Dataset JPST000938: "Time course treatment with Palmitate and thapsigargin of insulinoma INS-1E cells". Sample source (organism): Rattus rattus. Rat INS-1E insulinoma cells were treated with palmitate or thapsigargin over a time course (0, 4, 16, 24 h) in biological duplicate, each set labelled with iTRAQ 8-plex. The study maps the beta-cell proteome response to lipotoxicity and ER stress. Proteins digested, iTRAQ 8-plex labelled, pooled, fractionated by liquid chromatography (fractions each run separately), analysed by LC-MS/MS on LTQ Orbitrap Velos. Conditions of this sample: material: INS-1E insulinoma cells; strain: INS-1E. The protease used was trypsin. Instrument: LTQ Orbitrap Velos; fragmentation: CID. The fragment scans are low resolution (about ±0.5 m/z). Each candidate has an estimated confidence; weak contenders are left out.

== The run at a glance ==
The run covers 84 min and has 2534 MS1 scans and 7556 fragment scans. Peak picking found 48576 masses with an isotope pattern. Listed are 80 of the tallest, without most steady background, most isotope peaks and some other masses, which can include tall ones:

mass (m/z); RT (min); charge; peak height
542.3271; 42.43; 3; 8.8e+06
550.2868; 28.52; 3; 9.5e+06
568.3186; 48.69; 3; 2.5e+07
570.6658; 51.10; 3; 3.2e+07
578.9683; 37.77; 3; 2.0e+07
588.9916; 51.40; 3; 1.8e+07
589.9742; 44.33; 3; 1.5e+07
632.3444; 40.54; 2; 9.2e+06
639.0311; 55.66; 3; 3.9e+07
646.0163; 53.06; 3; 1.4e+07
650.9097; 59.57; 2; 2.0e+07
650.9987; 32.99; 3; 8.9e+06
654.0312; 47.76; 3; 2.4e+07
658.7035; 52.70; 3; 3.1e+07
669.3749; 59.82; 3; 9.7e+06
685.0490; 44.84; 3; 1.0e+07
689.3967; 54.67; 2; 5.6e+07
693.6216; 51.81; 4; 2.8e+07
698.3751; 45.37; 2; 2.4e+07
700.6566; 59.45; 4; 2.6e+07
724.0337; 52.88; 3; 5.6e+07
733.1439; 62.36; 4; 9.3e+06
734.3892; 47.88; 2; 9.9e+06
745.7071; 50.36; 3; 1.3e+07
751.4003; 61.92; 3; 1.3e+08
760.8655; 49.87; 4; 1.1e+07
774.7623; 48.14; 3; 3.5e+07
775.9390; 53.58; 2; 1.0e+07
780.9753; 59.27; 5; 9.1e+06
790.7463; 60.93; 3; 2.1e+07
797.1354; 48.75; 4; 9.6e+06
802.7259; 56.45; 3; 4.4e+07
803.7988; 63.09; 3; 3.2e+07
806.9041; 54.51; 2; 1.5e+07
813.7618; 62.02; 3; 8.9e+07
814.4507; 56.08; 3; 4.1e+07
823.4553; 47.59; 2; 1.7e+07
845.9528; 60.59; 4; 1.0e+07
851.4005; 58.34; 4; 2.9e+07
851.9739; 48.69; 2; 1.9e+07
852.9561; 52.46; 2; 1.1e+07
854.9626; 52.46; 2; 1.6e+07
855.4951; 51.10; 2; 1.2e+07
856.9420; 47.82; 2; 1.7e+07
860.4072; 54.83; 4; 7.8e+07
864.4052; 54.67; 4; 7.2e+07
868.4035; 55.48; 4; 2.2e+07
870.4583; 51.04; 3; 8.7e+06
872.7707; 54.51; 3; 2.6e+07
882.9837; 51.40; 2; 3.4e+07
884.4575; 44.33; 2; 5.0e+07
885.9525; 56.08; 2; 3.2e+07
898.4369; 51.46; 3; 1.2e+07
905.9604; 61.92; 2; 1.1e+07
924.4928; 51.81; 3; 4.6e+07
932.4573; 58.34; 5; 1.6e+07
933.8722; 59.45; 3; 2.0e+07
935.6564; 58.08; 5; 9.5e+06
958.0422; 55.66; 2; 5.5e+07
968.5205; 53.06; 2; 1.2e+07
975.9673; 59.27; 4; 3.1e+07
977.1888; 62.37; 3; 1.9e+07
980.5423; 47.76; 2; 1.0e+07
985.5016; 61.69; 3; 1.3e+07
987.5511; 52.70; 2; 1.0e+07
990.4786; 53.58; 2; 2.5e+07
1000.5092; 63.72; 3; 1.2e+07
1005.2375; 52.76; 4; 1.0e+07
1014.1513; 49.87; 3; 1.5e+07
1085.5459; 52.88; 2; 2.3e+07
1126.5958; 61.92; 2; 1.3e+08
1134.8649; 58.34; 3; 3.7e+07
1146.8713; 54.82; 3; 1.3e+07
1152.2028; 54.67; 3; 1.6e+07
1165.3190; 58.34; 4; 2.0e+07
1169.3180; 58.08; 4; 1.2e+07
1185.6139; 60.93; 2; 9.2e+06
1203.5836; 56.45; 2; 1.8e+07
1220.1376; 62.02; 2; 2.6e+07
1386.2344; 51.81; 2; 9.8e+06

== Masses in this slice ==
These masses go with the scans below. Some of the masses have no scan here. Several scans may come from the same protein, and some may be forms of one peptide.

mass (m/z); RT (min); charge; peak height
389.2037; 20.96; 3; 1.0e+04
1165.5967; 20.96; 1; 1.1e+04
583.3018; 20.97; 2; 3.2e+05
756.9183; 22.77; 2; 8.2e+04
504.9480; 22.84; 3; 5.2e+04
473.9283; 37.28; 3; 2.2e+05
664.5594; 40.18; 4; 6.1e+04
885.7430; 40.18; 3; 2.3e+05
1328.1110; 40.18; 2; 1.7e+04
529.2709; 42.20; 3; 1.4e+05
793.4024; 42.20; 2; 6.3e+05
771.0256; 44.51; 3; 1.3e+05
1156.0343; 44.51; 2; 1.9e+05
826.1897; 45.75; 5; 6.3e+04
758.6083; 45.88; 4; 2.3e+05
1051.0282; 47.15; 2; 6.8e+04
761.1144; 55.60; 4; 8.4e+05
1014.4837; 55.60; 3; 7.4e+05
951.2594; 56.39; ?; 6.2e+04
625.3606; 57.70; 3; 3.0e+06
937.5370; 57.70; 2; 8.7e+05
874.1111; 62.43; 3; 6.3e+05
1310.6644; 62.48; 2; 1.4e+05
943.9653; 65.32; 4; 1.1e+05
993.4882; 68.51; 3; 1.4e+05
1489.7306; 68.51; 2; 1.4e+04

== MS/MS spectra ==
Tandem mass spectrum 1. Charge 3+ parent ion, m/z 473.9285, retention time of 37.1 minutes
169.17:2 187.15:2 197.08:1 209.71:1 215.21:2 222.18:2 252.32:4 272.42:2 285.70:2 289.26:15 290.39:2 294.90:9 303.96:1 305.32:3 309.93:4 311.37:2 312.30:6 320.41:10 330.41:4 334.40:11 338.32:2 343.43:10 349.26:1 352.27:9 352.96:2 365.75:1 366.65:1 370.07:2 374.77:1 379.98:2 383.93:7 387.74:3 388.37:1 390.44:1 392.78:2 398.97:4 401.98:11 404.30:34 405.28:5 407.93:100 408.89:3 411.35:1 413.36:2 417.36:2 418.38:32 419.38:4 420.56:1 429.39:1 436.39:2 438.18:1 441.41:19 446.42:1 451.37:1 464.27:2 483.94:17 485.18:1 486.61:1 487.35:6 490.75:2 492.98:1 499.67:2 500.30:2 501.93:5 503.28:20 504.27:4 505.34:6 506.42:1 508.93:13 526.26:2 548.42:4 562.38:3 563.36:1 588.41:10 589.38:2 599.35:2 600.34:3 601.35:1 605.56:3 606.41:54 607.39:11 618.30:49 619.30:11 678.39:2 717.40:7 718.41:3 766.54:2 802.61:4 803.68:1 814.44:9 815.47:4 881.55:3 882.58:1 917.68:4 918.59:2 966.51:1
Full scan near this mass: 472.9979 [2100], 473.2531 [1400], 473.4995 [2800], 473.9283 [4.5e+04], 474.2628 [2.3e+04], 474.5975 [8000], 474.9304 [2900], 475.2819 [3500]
Best hit: not identified

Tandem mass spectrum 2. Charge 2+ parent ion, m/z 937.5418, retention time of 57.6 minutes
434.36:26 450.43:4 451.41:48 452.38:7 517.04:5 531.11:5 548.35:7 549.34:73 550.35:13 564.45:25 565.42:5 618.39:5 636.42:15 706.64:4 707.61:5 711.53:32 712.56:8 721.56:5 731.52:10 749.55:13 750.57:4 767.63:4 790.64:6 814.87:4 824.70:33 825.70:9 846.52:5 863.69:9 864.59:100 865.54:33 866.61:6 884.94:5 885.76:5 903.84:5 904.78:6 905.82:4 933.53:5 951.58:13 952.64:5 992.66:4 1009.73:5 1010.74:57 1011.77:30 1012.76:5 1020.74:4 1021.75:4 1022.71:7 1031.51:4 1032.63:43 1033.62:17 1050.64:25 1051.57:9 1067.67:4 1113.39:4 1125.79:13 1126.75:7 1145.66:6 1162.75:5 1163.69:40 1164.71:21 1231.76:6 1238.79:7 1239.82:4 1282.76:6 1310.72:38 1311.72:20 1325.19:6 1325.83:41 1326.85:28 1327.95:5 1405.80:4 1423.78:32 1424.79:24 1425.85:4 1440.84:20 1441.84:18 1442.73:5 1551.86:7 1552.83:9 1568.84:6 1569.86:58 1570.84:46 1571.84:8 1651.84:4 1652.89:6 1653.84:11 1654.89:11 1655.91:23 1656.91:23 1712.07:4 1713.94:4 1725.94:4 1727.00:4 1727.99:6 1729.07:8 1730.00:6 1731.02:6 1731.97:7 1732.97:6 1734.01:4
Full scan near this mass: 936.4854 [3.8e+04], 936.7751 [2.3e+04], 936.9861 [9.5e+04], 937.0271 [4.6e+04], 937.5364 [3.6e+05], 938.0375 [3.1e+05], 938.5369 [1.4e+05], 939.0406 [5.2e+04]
Best hit: (+304.21)-EDSLDSVLFLK(+304.21) (confidence 0.99)
Fragment ions: y1 at 451.41, y2 at 564.45, y3 at 711.53, y4 at 824.70, y6 at 1010.74, y7 at 1125.79, y8 at 1238.79, y9 at 1325.83, y10 at 1440.84, b1 at 434.36, b2 at 549.34, b3 at 636.42, b4 at 749.55, b5 at 864.59, b6 at 951.58, b7 at 1050.64, b8 at 1163.69, b9 at 1310.72, b10 at 1423.78, y6-18 at 992.66, b3-18 at 618.39, b4-18 at 731.52, b5-18 at 846.52, b6-18 at 933.53, b7-18 at 1032.63, b8-18 at 1145.66, b10-18 at 1405.80, a9 at 1282.76, y1 13C at 452.38, b2 13C at 550.35, y2 13C at 565.42, y3 13C at 712.56, b4 13C at 750.57, y4 13C at 825.70, b5 13C at 865.54, b6 13C at 952.64, y6 13C at 1011.77, b7-18 13C at 1033.62, b7 13C at 1051.57, y7 13C at 1126.75, b8 13C at 1164.71, y8 13C at 1239.82, b9 13C at 1311.72, y9 13C at 1326.85, b10 13C at 1424.79, y10 13C at 1441.84

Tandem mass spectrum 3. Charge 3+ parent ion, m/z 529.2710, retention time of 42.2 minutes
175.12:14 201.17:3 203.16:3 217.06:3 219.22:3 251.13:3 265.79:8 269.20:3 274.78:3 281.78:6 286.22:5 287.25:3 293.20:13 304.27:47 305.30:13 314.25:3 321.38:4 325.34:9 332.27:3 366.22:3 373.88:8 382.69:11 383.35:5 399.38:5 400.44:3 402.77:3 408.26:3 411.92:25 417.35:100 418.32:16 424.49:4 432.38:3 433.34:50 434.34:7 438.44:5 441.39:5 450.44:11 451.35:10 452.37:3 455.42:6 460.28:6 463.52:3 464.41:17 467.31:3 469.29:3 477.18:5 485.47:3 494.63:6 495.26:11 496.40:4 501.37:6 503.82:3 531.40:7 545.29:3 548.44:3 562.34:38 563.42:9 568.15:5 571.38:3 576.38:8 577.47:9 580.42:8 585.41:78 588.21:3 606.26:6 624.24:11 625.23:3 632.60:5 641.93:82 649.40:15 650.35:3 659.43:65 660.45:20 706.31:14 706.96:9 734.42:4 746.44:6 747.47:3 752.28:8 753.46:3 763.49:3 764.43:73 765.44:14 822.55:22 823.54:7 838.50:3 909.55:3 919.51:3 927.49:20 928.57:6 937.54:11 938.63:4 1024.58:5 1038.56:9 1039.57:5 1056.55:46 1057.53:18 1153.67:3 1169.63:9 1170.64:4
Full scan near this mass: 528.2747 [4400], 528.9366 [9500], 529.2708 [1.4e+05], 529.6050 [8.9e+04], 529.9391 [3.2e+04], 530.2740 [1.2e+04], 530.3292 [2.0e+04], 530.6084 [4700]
Best hit: (+304.21)-QESDYEILER (confidence 0.99)
Fragment ions: y1 at 175.12, y2 at 304.27, y3 at 417.35, y4(2+) at 265.79, y5 at 659.43, y6 at 822.55, y6(2+) at 411.92, y7 at 937.54, y7(2+) at 469.29, y8 at 1024.58, y9 at 1153.67, y9(2+) at 577.47, b1 at 433.34, b2 at 562.34, b3 at 649.40, b3(2+) at 325.34, b4 at 764.43, b5 at 927.49, b5(2+) at 464.41, b6 at 1056.55, b7 at 1169.63, b7(2+) at 585.41, b8(2+) at 641.93, b9(2+) at 706.31, y2-18 at 286.22, b4-18 at 746.44, b6-18 at 1038.56, y3 13C at 418.32, b1 13C at 434.34, b2 13C at 563.42, b3 13C at 650.35, y5 13C at 660.45, b4 13C at 765.44, y6 13C at 823.54, b5 13C at 928.57, y7 13C at 938.63, b6-18 13C at 1039.57, b6 13C at 1057.53, b7 13C at 1170.64

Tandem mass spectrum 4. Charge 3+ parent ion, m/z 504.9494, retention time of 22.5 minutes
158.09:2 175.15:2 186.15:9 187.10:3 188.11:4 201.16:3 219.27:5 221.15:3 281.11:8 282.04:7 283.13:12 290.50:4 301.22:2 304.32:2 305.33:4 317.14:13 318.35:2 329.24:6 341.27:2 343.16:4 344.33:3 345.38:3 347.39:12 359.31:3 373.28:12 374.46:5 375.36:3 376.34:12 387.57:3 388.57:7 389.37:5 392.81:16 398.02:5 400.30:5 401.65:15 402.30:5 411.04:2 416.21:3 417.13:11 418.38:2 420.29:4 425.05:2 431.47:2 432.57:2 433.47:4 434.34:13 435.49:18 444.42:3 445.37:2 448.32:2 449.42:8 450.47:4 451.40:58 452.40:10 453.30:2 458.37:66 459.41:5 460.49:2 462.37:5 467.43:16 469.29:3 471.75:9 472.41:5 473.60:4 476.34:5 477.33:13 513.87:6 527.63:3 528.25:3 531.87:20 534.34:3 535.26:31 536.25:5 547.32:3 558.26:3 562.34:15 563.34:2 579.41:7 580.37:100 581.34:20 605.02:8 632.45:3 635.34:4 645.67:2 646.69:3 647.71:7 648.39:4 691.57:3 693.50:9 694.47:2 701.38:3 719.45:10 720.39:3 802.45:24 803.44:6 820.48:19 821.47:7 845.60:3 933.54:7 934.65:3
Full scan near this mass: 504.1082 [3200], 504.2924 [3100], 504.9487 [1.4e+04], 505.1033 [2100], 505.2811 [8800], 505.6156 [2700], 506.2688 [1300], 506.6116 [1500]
Best hit: (+304.21)-DDPSTIEK(+304.21) (confidence 0.99)
Fragment ions: y1 at 451.40, y2 at 580.37, y3 at 693.50, y3(2+) at 347.39, b1 at 420.29, b2 at 535.26, b3 at 632.45, b4 at 719.45, b5 at 820.48, b6 at 933.54, b6(2+) at 467.43, b7(2+) at 531.87, y1-17 at 434.34, y2-18 at 562.34, b5-18 at 802.45, b6-18(2+) at 458.37, y1 13C at 452.40, b2 13C at 536.25, y2 13C at 581.34, y3 13C at 694.47, b4 13C at 720.39, b5-18 13C at 803.44, b5 13C at 821.47, b6 13C at 934.65

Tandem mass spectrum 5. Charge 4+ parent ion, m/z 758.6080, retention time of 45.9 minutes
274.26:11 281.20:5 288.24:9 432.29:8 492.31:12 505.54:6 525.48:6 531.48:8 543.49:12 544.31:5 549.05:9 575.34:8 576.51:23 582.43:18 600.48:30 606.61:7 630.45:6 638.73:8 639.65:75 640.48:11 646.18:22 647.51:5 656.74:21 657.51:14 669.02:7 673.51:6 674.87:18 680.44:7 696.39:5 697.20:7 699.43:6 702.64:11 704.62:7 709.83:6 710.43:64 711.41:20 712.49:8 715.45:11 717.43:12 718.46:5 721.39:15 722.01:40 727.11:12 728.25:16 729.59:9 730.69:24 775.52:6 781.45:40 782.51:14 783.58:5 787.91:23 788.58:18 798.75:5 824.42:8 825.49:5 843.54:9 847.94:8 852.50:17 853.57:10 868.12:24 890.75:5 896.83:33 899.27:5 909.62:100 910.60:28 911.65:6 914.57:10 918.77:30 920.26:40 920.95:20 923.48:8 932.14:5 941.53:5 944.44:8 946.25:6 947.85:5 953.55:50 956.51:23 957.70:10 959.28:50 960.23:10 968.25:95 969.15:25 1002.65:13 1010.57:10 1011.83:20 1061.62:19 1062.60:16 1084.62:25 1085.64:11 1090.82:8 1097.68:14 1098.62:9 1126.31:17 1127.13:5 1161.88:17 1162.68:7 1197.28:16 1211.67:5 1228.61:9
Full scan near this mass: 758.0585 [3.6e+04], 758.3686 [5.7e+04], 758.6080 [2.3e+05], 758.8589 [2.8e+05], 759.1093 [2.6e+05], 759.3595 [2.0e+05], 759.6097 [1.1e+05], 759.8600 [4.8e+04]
Best hit: (+304.21)-DISDDHVILM(+15.99)DC(+57.02)TVSTGAAAMM(+31.99)AVR (confidence 0.55); else (+304.21)-DISDDHVILM(+15.99)DC(+57.02)TVSTGAAAM(+31.99)MAVR (confidence 0.30)
Too few site-determining ions to place the modification firmly.
Fragment ions, taking the likeliest candidate: y2 at 274.26, y5 at 639.65, y6 at 710.43, y7 at 781.45, y8 at 852.50, y9 at 909.62, y10 at 1010.57, y11 at 1097.68, y14(2+) at 729.59, b8(2+) at 600.48, b10(2+) at 730.69, b11(2+) at 787.91, b12(2+) at 868.12, b13(2+) at 918.77, b14(2+) at 968.25, b15(2+) at 1011.83, b17(2+) at 1090.82, b18(2+) at 1126.31, b19(2+) at 1161.88, b20(2+) at 1197.28, b4-18 at 717.43, b14-18(2+) at 959.28, b15-18(2+) at 1002.65, a2 at 505.54, y5 13C at 640.48, y6 13C at 711.41, b4-18 13C at 718.46, y7 13C at 782.51, y8 13C at 853.57, y9 13C at 910.60, y11 13C at 1098.62

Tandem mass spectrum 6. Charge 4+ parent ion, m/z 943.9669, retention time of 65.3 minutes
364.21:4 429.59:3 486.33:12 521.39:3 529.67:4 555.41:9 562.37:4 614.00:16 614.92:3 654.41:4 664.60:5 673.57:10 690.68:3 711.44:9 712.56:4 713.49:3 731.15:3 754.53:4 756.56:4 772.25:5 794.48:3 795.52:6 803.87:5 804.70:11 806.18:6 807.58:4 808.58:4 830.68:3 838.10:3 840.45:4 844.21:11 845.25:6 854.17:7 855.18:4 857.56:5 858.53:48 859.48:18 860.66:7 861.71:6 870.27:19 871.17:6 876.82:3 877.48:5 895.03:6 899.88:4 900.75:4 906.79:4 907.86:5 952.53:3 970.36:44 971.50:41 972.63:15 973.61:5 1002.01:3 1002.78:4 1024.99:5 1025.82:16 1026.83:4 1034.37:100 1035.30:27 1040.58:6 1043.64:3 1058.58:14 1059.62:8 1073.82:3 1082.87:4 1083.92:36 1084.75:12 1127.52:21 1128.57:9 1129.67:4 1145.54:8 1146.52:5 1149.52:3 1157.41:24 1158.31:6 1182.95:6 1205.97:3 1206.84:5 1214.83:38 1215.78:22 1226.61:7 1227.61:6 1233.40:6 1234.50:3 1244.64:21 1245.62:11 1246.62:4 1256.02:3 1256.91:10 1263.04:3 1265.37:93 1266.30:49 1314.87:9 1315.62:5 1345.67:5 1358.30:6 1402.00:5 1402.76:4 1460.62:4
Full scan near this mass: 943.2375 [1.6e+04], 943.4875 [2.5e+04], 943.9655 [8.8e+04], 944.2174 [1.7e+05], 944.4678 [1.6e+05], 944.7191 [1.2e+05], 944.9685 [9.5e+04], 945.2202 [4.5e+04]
Best hit: (+304.21)-SM(+15.99)DGFLSSVTDM(+31.99)VQSIQVELEAEADK(+304.21)MR (confidence 0.35)
Fragment ions: y17(2+) at 1157.41, y18(2+) at 1214.83, y19(2+) at 1265.37, y19(3+) at 844.21, y20(2+) at 1314.87, y21(2+) at 1358.30, b3 at 654.41, b4 at 711.44, b5 at 858.53, b6(2+) at 486.33, b7 at 1058.58, b8 at 1145.54, b9 at 1244.64, b10 at 1345.67, b10(2+) at 673.57, b5-18 at 840.45, b8-18 at 1127.52, b9-18 at 1226.61, b16(2+) or y15(2+) at 1025.82, b4 13C at 712.56, b5 13C at 859.48, b7 13C at 1059.62, b8-18 13C at 1128.57, b8 13C at 1146.52, b9-18 13C at 1227.61, b9 13C at 1245.62

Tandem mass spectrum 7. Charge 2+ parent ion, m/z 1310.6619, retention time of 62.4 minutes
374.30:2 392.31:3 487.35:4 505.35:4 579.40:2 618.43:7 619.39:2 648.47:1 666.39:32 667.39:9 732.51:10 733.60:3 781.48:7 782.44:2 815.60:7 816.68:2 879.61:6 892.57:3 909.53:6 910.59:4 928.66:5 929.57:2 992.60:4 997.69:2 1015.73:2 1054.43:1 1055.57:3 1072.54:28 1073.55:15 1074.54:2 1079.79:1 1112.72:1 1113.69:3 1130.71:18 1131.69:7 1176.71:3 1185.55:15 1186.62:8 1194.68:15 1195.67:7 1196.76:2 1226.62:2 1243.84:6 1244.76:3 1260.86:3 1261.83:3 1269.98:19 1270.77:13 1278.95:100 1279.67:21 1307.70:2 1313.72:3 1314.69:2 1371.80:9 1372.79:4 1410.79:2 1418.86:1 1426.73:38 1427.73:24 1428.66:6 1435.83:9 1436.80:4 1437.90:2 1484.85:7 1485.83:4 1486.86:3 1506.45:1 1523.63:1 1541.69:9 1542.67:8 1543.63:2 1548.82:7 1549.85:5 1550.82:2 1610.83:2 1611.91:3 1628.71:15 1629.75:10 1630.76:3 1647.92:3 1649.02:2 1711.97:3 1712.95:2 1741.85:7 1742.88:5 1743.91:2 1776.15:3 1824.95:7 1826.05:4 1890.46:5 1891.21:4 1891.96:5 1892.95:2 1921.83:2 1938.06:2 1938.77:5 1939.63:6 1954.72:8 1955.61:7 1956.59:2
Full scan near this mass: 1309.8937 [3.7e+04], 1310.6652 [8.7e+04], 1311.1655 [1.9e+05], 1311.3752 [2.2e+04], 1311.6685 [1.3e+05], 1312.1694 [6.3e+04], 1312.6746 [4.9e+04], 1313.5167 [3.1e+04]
Best hit: (+304.21)-SLLNM(+15.99)LSDLQIYQDSFEQR (confidence 0.99)
Fragment ions: y4 at 579.40, y5 at 666.39, y6 at 781.48, y7 at 909.53, y8 at 1072.54, y9 at 1185.55, y10 at 1313.72, y11 at 1426.73, y12 at 1541.69, y13 at 1628.71, y14 at 1741.85, b1 at 392.31, b2 at 505.35, b3 at 618.43, b4 at 732.51, b5 at 879.61, b6 at 992.60, b8 at 1194.68, b9 at 1307.70, b10 at 1435.83, b11 at 1548.82, b12 at 1711.97, y8-17 at 1055.57, y13-18 at 1610.83, b2-18 at 487.35, b8-18 at 1176.71, b14-17 at 1938.06, a9 at 1279.67, b3 13C at 619.39, y5 13C at 667.39, b4 13C at 733.60, y6 13C at 782.44, y7 13C at 910.59, y8 13C at 1073.55, y9 13C at 1186.62, b8 13C at 1195.67, y10 13C at 1314.69, y11 13C at 1427.73, b10 13C at 1436.80, y12 13C at 1542.67, b11 13C at 1549.85, y13 13C at 1629.75, b12 13C at 1712.95, y14 13C at 1742.88

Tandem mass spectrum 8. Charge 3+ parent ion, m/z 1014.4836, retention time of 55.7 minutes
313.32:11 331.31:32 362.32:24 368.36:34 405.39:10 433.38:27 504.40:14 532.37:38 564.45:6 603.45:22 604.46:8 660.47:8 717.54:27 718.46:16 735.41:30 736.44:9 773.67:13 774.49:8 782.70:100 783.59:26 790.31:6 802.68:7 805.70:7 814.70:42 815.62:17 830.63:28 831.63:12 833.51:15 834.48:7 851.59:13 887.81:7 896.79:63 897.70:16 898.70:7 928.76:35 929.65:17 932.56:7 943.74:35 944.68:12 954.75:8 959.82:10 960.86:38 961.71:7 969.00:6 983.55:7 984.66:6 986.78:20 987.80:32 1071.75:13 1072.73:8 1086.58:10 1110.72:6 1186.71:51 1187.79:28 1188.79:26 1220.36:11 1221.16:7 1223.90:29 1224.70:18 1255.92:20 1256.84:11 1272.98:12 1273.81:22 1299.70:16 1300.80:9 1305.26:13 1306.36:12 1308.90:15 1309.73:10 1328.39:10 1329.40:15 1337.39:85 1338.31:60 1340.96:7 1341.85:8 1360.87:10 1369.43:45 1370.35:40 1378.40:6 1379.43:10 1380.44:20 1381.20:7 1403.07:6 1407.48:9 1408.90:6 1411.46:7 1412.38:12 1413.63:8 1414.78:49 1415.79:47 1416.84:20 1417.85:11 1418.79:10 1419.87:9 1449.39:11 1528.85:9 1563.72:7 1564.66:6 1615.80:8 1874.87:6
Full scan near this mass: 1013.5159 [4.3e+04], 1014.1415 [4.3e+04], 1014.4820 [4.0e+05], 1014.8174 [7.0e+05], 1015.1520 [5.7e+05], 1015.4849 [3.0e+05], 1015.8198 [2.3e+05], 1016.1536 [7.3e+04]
Best hit: (+304.21)-GAVAGGLIQDLDNC(+57.02)SVM(+15.99)AVDC(+57.02)EDRR (confidence 0.99)
Fragment ions: y2 at 331.31, y5 at 735.41, y5(2+) at 368.36, y13(2+) at 814.70, y15(2+) at 928.76, y21(2+) at 1220.36, y22(2+) at 1255.92, y23(2+) at 1305.26, y24(2+) at 1340.96, b1 at 362.32, b2 at 433.38, b3 at 532.37, b4 at 603.45, b5 at 660.47, b6 at 717.54, b7 at 830.63, b8 at 943.74, b9 at 1071.75, b10 at 1186.71, b11 at 1299.70, b12 at 1414.78, b13 at 1528.85, y2-18 at 313.32, y7-17 at 932.56, a2 at 405.39, a3 at 504.40, a7 at 802.68, b4 13C at 604.46, b6 13C at 718.46, y5 13C at 736.44, b7 13C at 831.63, b8 13C at 944.68, b9 13C at 1072.73, b10 13C at 1187.79, b11 13C at 1300.80, b12 13C at 1415.79

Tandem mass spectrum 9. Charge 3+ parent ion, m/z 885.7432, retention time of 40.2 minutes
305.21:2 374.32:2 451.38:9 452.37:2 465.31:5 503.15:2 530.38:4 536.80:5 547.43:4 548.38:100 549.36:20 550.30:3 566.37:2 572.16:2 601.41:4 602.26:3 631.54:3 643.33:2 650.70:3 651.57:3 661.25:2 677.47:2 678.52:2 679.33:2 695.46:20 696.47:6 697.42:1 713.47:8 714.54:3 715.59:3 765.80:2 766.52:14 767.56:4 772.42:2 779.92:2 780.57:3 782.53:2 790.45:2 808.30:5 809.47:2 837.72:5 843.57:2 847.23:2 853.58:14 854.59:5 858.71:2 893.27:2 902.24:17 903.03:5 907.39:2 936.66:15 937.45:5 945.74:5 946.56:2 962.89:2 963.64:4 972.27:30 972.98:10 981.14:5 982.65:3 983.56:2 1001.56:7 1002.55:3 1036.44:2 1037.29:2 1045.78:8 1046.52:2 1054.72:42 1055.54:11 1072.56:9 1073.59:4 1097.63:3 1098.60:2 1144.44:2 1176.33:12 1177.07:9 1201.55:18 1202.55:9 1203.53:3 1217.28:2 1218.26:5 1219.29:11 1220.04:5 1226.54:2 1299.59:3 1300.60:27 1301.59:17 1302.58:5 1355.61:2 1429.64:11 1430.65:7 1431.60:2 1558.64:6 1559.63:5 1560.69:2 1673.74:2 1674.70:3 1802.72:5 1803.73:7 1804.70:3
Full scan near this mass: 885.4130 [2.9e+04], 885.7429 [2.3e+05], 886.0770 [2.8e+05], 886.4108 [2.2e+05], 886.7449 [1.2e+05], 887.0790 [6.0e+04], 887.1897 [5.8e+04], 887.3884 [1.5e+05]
Best hit: (+304.21)-C(+57.02)TFC(+57.02)QAEVEEDESAM(+15.99)PK(+304.21) (confidence 0.99)
Fragment ions: y1 at 451.38, y2 at 548.38, y3 at 695.46, y4 at 766.52, y5 at 853.58, y6 at 982.65, y7 at 1097.63, y9 at 1355.61, y14(2+) at 972.27, b1 at 465.31, b2 at 566.37, b3 at 713.47, b5 at 1001.56, b6 at 1072.56, b7 at 1201.55, b8 at 1300.60, b9 at 1429.64, b9(2+) at 715.59, b10 at 1558.64, b11 at 1673.74, b12 at 1802.72, b12(2+) at 902.24, b14(2+) at 981.14, b15(2+) at 1054.72, y2-18 at 530.38, y3-18 at 677.47, b13-18(2+) at 936.66, y15(2+) or b15-18(2+) at 1045.78, y1 13C at 452.37, y2 13C at 549.36, y3 13C at 696.47, b3 13C at 714.54, y4 13C at 767.56, y5 13C at 854.59, b5 13C at 1002.55, b6 13C at 1073.59, y7 13C at 1098.60, b7 13C at 1202.55, b8 13C at 1301.59, b9 13C at 1430.65, b10 13C at 1559.63, b11 13C at 1674.70, b12 13C at 1803.73

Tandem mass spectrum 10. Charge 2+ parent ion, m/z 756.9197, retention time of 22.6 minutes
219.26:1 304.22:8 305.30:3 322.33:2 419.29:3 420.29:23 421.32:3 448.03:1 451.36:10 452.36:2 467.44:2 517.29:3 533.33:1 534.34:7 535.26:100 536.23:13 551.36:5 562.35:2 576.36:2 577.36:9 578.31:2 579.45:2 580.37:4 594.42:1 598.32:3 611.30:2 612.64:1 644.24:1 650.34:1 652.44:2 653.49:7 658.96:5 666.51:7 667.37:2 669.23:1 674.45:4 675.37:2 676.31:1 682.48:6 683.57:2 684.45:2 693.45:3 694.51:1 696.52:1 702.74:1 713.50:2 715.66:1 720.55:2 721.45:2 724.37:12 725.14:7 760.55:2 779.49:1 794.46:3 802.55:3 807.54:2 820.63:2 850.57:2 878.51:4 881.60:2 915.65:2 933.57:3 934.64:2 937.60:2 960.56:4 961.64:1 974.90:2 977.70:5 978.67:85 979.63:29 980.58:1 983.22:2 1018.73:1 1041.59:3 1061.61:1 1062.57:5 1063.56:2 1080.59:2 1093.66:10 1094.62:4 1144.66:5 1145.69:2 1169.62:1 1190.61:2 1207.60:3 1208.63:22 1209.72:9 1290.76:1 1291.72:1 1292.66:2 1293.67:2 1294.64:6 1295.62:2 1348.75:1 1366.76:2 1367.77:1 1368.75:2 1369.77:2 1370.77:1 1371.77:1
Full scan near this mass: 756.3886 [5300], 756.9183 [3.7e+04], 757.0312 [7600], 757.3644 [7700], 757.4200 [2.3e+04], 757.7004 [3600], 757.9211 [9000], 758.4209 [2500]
Same neutral mass as scan 4, in a different charge state and at about the same time. The peaks in common include scan 4's b1, b2, b6, y1, y2 and y3.
Best hit: (+304.21)-DDPSTIEK(+304.21) (confidence 0.99)
Fragment ions: y1 at 451.36, y2 at 580.37, y3 at 693.45, y4 at 794.46, y6 at 978.67, y7 at 1093.66, b1 at 420.29, b2 at 535.26, b6 at 933.57, b7 at 1062.57, y2-18 at 562.35, y6-18 at 960.56, b2-18 at 517.29, b5-18 at 802.55, b1 13C at 421.32, y1 13C at 452.36, b2 13C at 536.23, y3 13C at 694.51, b6 13C at 934.64, y6 13C at 979.63, b7 13C at 1063.56, y7 13C at 1094.62

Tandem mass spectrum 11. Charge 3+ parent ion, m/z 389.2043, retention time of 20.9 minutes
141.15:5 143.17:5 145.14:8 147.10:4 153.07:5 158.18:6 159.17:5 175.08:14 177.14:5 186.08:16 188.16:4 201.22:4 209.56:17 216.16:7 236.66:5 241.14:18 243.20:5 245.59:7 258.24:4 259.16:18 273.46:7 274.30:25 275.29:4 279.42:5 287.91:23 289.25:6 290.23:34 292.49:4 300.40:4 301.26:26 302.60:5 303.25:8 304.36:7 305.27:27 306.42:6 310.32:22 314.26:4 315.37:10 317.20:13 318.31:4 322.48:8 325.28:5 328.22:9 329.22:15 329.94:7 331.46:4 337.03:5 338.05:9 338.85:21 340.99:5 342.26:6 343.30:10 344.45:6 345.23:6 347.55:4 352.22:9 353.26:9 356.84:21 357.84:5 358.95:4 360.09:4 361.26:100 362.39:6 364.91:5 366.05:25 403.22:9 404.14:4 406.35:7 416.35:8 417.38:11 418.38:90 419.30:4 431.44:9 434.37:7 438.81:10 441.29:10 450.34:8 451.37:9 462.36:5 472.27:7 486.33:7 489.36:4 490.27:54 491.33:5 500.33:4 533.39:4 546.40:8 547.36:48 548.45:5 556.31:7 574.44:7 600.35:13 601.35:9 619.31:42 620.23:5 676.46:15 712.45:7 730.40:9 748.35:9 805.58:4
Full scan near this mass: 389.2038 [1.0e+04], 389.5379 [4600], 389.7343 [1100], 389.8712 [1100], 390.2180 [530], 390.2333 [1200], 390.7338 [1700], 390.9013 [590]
Best hit: (+304.21)-LEEEADR (confidence 0.99)
Fragment ions: y1 at 175.08, y2 at 290.23, y3 at 361.26, y4 at 490.27, y5 at 619.31, y5(2+) at 310.32, y6 at 748.35, b1 at 418.38, b2 at 547.36, b3 at 676.46, b4(2+) at 403.22, b5(2+) at 438.81, y6-18 at 730.40, y3 13C at 362.39, b1 13C at 419.30, y4 13C at 491.33, b2 13C at 548.45, y5 13C at 620.23

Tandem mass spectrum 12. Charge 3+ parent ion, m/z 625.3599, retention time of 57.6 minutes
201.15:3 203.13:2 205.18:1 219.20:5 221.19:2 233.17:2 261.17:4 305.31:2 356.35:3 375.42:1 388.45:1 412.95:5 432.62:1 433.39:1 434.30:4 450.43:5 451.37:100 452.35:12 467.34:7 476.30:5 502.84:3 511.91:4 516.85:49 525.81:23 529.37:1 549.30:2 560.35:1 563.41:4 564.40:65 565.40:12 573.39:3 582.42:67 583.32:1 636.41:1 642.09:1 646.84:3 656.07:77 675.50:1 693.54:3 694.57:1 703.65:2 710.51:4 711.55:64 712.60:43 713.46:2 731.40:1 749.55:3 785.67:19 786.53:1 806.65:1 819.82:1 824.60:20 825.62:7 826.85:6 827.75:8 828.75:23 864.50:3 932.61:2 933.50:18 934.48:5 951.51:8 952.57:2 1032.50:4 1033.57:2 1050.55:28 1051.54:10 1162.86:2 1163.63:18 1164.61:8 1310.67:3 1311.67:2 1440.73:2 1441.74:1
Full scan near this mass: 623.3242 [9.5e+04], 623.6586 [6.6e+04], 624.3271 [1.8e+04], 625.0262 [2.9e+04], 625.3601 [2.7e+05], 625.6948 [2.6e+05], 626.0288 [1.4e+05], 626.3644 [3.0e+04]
The same neutral mass as scan 2, at another charge and at about the same time. The peaks in common include that scan's b6, b7, b8, b9, y1, y2, y3 and y4.
Best hit: (+304.21)-EDSLDSVLFLK(+304.21) (confidence 0.99)
Fragment ions: y1 at 451.37, y2 at 564.40, y3 at 711.55, y3(2+) at 356.35, y4 at 824.60, y4(2+) at 412.95, y7(2+) at 563.41, b1 at 434.30, b2 at 549.30, b3 at 636.41, b4 at 749.55, b5 at 864.50, b6 at 951.51, b6(2+) at 476.30, b7 at 1050.55, b7(2+) at 525.81, b8 at 1163.63, b8(2+) at 582.42, b9 at 1310.67, b9(2+) at 656.07, y3-18 at 693.54, b6-18 at 933.50, b6-18(2+) at 467.34, b7-18 at 1032.50, b7-18(2+) at 516.85, b8-18(2+) at 573.39, b9-18(2+) at 646.84, b10-18(2+) at 703.65, y1 13C at 452.35, y2 13C at 565.40, y3-18 13C at 694.57, y4 13C at 825.62, b6-18 13C at 934.48, b6 13C at 952.57, b7-18 13C at 1033.57, b7 13C at 1051.54, b8 13C at 1164.61, b9 13C at 1311.67

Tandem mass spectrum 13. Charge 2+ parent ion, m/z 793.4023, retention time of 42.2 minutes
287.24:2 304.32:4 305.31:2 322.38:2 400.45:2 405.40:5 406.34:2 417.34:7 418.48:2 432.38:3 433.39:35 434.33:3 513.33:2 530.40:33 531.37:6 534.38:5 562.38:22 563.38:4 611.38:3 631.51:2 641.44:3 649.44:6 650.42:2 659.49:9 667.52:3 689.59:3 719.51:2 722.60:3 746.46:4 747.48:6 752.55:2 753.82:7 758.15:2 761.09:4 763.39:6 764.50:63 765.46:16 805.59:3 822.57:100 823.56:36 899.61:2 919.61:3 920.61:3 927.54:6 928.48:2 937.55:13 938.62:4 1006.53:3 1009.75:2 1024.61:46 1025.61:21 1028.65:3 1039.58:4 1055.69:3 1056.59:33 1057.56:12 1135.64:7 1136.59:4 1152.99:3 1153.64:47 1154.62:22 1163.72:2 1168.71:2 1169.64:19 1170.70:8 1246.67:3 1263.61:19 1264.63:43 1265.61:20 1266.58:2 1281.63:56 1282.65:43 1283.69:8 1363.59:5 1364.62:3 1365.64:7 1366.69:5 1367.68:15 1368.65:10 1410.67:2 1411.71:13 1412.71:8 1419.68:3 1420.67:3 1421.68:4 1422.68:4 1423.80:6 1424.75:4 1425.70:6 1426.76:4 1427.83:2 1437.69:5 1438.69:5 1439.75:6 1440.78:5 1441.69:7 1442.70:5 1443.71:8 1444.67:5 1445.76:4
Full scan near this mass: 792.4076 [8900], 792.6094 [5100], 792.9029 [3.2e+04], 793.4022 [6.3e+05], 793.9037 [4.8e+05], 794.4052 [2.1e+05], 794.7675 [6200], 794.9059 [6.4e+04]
The same neutral mass as scan 3, in a different charge state and at about the same time. The peaks in common include scan 3's b7, y2, y3, y5, y6, y7, y8 and y9.
Best hit: (+304.21)-QESDYEILER (confidence 0.99)
Fragment ions: y2 at 304.32, y3 at 417.34, y4 at 530.40, y5 at 659.49, y6 at 822.57, y7 at 937.55, y8 at 1024.61, y9 at 1153.64, b1 at 433.39, b2 at 562.38, b3 at 649.44, b4 at 764.50, b5 at 927.54, b6 at 1056.59, b7 at 1169.64, b9 at 1411.71, y2-17 at 287.24, y5-18 at 641.44, y6-17 at 805.59, y7-18 at 919.61, y8-18 at 1006.53, y9-18 at 1135.64, b3-18 at 631.51, b4-18 at 746.46, b4-17 at 747.48, b6-17 at 1039.58, a1 at 405.40, a2 at 534.38, y3 13C at 418.48, b1 13C at 434.33, y4 13C at 531.37, b2 13C at 563.38, b3 13C at 650.42, b4 13C at 765.46, y6 13C at 823.56, b5 13C at 928.48, y7 13C at 938.62, y8 13C at 1025.61, b6 13C at 1057.56, y9 13C at 1154.62, b7 13C at 1170.70, b9 13C at 1412.71

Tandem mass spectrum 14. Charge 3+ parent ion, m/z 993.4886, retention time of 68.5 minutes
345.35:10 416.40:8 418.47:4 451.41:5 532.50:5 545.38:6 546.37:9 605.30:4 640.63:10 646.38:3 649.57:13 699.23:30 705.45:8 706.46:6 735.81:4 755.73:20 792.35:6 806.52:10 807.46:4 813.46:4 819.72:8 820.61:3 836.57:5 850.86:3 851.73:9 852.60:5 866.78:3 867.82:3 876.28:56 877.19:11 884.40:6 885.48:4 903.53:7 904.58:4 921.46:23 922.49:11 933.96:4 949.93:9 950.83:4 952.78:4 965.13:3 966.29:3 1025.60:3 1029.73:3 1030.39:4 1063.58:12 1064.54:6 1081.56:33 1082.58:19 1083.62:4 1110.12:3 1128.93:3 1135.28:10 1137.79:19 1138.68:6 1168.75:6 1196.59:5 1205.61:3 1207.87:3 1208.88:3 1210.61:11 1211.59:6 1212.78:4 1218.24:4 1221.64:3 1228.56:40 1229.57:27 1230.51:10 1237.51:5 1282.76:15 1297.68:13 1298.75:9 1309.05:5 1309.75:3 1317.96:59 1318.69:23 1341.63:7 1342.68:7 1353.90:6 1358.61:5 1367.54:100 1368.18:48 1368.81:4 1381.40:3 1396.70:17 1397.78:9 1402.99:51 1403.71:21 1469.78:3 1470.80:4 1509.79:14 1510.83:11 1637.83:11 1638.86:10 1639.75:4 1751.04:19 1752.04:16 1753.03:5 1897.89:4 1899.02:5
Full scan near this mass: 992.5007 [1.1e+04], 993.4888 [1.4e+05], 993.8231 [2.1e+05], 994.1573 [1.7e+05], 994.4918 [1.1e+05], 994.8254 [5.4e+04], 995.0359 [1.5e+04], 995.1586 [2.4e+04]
Best hit: (+304.21)-LQTGFTESEVLQIFC(+57.02)DTC(+57.02)EAVAR (confidence 0.99)
Fragment ions: y3 at 345.35, y4 at 416.40, y5 at 545.38, y6 at 705.45, y7 at 806.52, y8 at 921.46, y10 at 1228.56, y11 at 1341.63, y12 at 1469.78, y16 at 1897.89, b2 at 546.37, b8 at 1168.75, b9 at 1297.68, b9(2+) at 649.57, b10 at 1396.70, b11 at 1509.79, b11(2+) at 755.73, b12 at 1637.83, b12(2+) at 819.72, b13 at 1751.04, b13(2+) at 876.28, b15(2+) at 1029.73, b17(2+) at 1137.79, b20(2+) at 1317.96, b21(2+) at 1367.54, b22(2+) at 1402.99, y10-18 at 1210.61, b7-18 at 1063.58, y16(2+) or b14(2+) at 949.93, b7 or y9 at 1081.56, y7 13C at 807.46, y8 13C at 922.49, y10 13C at 1229.57, b9 13C at 1298.75, y11 13C at 1342.68, b10 13C at 1397.78, b11 13C at 1510.83, b12 13C at 1638.86, b13 13C at 1752.04, y16 13C at 1899.02

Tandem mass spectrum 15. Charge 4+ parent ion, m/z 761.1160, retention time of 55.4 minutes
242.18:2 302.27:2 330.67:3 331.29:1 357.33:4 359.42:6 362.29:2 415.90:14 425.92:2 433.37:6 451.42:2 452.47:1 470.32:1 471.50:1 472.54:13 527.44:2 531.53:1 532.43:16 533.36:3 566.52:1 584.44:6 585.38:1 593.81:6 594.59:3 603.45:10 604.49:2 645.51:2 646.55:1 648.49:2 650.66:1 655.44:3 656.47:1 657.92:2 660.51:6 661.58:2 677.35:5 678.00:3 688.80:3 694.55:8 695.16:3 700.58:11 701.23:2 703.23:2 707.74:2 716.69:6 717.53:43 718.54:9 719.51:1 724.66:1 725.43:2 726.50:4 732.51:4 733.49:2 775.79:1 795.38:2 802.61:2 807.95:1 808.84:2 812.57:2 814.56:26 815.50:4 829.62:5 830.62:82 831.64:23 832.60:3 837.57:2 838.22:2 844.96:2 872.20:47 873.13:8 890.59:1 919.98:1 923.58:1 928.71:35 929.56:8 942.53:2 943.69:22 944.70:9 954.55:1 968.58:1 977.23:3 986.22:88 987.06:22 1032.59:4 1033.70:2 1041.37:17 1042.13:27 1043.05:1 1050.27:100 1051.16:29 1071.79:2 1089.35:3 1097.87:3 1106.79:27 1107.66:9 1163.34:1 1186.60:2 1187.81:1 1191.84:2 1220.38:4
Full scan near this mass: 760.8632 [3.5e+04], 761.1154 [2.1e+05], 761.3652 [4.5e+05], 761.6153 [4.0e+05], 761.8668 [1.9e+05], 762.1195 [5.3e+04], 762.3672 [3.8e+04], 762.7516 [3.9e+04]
The same neutral mass as scan 8, at another charge and at about the same time. Recurring here: scan 8's b3, b4, b5, b6, b7, b8, y13(2+) and y15(2+).
Best hit: (+304.21)-GAVAGGLIQDLDNC(+57.02)SVM(+15.99)AVDC(+57.02)EDRR (confidence 0.99)
Fragment ions: y9(2+) at 584.44, y11(2+) at 677.35, y13(2+) at 814.56, y14(2+) at 872.20, y15(2+) at 928.71, y16(2+) at 986.22, y17(2+) at 1050.27, y17(3+) at 700.58, y18(2+) at 1106.79, b1 at 362.29, b2 at 433.37, b3 at 532.43, b4 at 603.45, b5 at 660.51, b6 at 717.53, b7 at 830.62, b7(2+) at 415.90, b8 at 943.69, b8(2+) at 472.54, a7 at 802.61, b3 13C at 533.36, b4 13C at 604.49, b5 13C at 661.58, b6 13C at 718.54, b7 13C at 831.64, b8 13C at 944.70

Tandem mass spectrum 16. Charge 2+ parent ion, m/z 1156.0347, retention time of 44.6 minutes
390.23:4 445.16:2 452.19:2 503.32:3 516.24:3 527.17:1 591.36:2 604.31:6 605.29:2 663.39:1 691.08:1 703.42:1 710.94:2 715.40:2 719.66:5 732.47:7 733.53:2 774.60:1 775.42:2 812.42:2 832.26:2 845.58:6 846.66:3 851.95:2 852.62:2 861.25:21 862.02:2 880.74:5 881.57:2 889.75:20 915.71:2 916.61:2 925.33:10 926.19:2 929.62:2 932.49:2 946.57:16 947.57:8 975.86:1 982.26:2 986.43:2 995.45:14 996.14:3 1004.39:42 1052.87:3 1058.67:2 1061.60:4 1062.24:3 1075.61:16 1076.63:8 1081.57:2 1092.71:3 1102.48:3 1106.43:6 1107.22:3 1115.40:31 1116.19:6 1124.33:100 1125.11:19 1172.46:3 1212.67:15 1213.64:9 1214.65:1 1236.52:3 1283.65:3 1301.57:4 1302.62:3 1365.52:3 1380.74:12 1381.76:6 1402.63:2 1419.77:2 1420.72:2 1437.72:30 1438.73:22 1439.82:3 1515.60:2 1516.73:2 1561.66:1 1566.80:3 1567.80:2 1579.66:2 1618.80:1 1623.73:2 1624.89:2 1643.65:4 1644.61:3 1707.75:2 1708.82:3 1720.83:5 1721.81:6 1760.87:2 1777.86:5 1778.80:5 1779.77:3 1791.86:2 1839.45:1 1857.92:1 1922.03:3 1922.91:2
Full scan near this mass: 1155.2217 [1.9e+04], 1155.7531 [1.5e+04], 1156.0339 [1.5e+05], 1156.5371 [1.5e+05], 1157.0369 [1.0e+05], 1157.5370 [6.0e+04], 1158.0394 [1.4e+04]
Best hit: (+42.01)-M(+15.99)DGTAGPGEGPAHETLQTLSQR (confidence 0.99)
Fragment ions: y3 at 390.23, y4 at 503.32, y5 at 604.31, y6 at 732.47, y7 at 845.58, y8 at 946.57, y9 at 1075.61, y10 at 1212.67, y11 at 1283.65, y12 at 1380.74, y13 at 1437.72, y14 at 1566.80, y15(2+) at 812.42, y16 at 1720.83, y16(2+) at 861.25, y17 at 1777.86, y17(2+) at 889.75, y18(2+) at 925.33, y20(2+) at 1004.39, y21(2+) at 1061.60, b13 at 1236.52, b14 at 1365.52, b16 at 1579.66, b17 at 1707.75, b19 at 1922.03, y9-17 at 1058.67, b4-18 at 445.16, b5-18 at 516.24, b12-18 at 1081.57, b16-18 at 1561.66, y5 13C at 605.29, y6 13C at 733.53, y7 13C at 846.66, y8 13C at 947.57, y9 13C at 1076.63, y10 13C at 1213.64, y12 13C at 1381.76, y13 13C at 1438.73, y14 13C at 1567.80, b17 13C at 1708.82, y17 13C at 1778.80, b19 13C at 1922.91

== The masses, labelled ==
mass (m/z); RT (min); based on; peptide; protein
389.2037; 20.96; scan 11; (+304.21)-LEEEADR; Cul4b
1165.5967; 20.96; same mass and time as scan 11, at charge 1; (+304.21)-LEEEADR; Cul4b
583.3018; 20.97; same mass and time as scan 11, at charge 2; (+304.21)-LEEEADR; Cul4b
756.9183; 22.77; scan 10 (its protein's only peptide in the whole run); (+304.21)-DDPSTIEK(+304.21); Cdc42 (rests on one peptide)
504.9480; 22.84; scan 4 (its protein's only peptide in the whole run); (+304.21)-DDPSTIEK(+304.21); Cdc42 (rests on one peptide)
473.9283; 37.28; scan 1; unknown; -
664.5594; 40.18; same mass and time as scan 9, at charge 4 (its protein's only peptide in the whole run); (+304.21)-C(+57.02)TFC(+57.02)QAEVEEDESAM(+15.99)PK(+304.21); Gtf2e1 (rests on one peptide)
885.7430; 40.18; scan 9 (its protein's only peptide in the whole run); (+304.21)-C(+57.02)TFC(+57.02)QAEVEEDESAM(+15.99)PK(+304.21); Gtf2e1 (rests on one peptide)
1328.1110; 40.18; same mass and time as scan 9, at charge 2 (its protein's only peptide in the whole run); (+304.21)-C(+57.02)TFC(+57.02)QAEVEEDESAM(+15.99)PK(+304.21); Gtf2e1 (rests on one peptide)
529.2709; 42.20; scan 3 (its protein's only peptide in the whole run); (+304.21)-QESDYEILER; Iars1 (rests on one peptide)
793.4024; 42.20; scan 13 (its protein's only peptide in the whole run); (+304.21)-QESDYEILER; Iars1 (rests on one peptide)
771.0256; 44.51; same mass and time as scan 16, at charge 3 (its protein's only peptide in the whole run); (+42.01)-M(+15.99)DGTAGPGEGPAHETLQTLSQR; Eml3 (rests on one peptide)
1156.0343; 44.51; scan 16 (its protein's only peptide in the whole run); (+42.01)-M(+15.99)DGTAGPGEGPAHETLQTLSQR; Eml3 (rests on one peptide)
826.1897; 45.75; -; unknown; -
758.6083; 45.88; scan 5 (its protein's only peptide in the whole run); (+304.21)-DISDDHVILM(+15.99)DC(+57.02)TVSTGAAAMM(+31.99)AVR (site uncertain); Uckl1 (rests on one peptide)
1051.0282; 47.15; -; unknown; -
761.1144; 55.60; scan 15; (+304.21)-GAVAGGLIQDLDNC(+57.02)SVM(+15.99)AVDC(+57.02)EDRR; Appl2
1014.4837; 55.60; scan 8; (+304.21)-GAVAGGLIQDLDNC(+57.02)SVM(+15.99)AVDC(+57.02)EDRR; Appl2
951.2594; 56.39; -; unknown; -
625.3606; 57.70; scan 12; (+304.21)-EDSLDSVLFLK(+304.21); Cul4b
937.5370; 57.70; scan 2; (+304.21)-EDSLDSVLFLK(+304.21); Cul4b
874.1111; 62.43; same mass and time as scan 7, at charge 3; (+304.21)-SLLNM(+15.99)LSDLQIYQDSFEQR; Cul4b
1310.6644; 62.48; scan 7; (+304.21)-SLLNM(+15.99)LSDLQIYQDSFEQR; Cul4b
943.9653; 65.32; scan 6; (+304.21)-SM(+15.99)DGFLSSVTDM(+31.99)VQSIQVELEAEADK(+304.21)MR (only a guess); Appl2, if the peptide is right
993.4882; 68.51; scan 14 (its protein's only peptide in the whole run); (+304.21)-LQTGFTESEVLQIFC(+57.02)DTC(+57.02)EAVAR; Bmp2k (rests on one peptide)
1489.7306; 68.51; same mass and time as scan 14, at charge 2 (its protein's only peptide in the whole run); (+304.21)-LQTGFTESEVLQIFC(+57.02)DTC(+57.02)EAVAR; Bmp2k (rests on one peptide)

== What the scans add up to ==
- Scans 2, 7, 11 and 12: 3 peptides of Cullin-4B (Cul4b, A6JMK5, Rattus norvegicus). These scans cover residues 335-345, 428-446 and 479-485 of its 971 residues.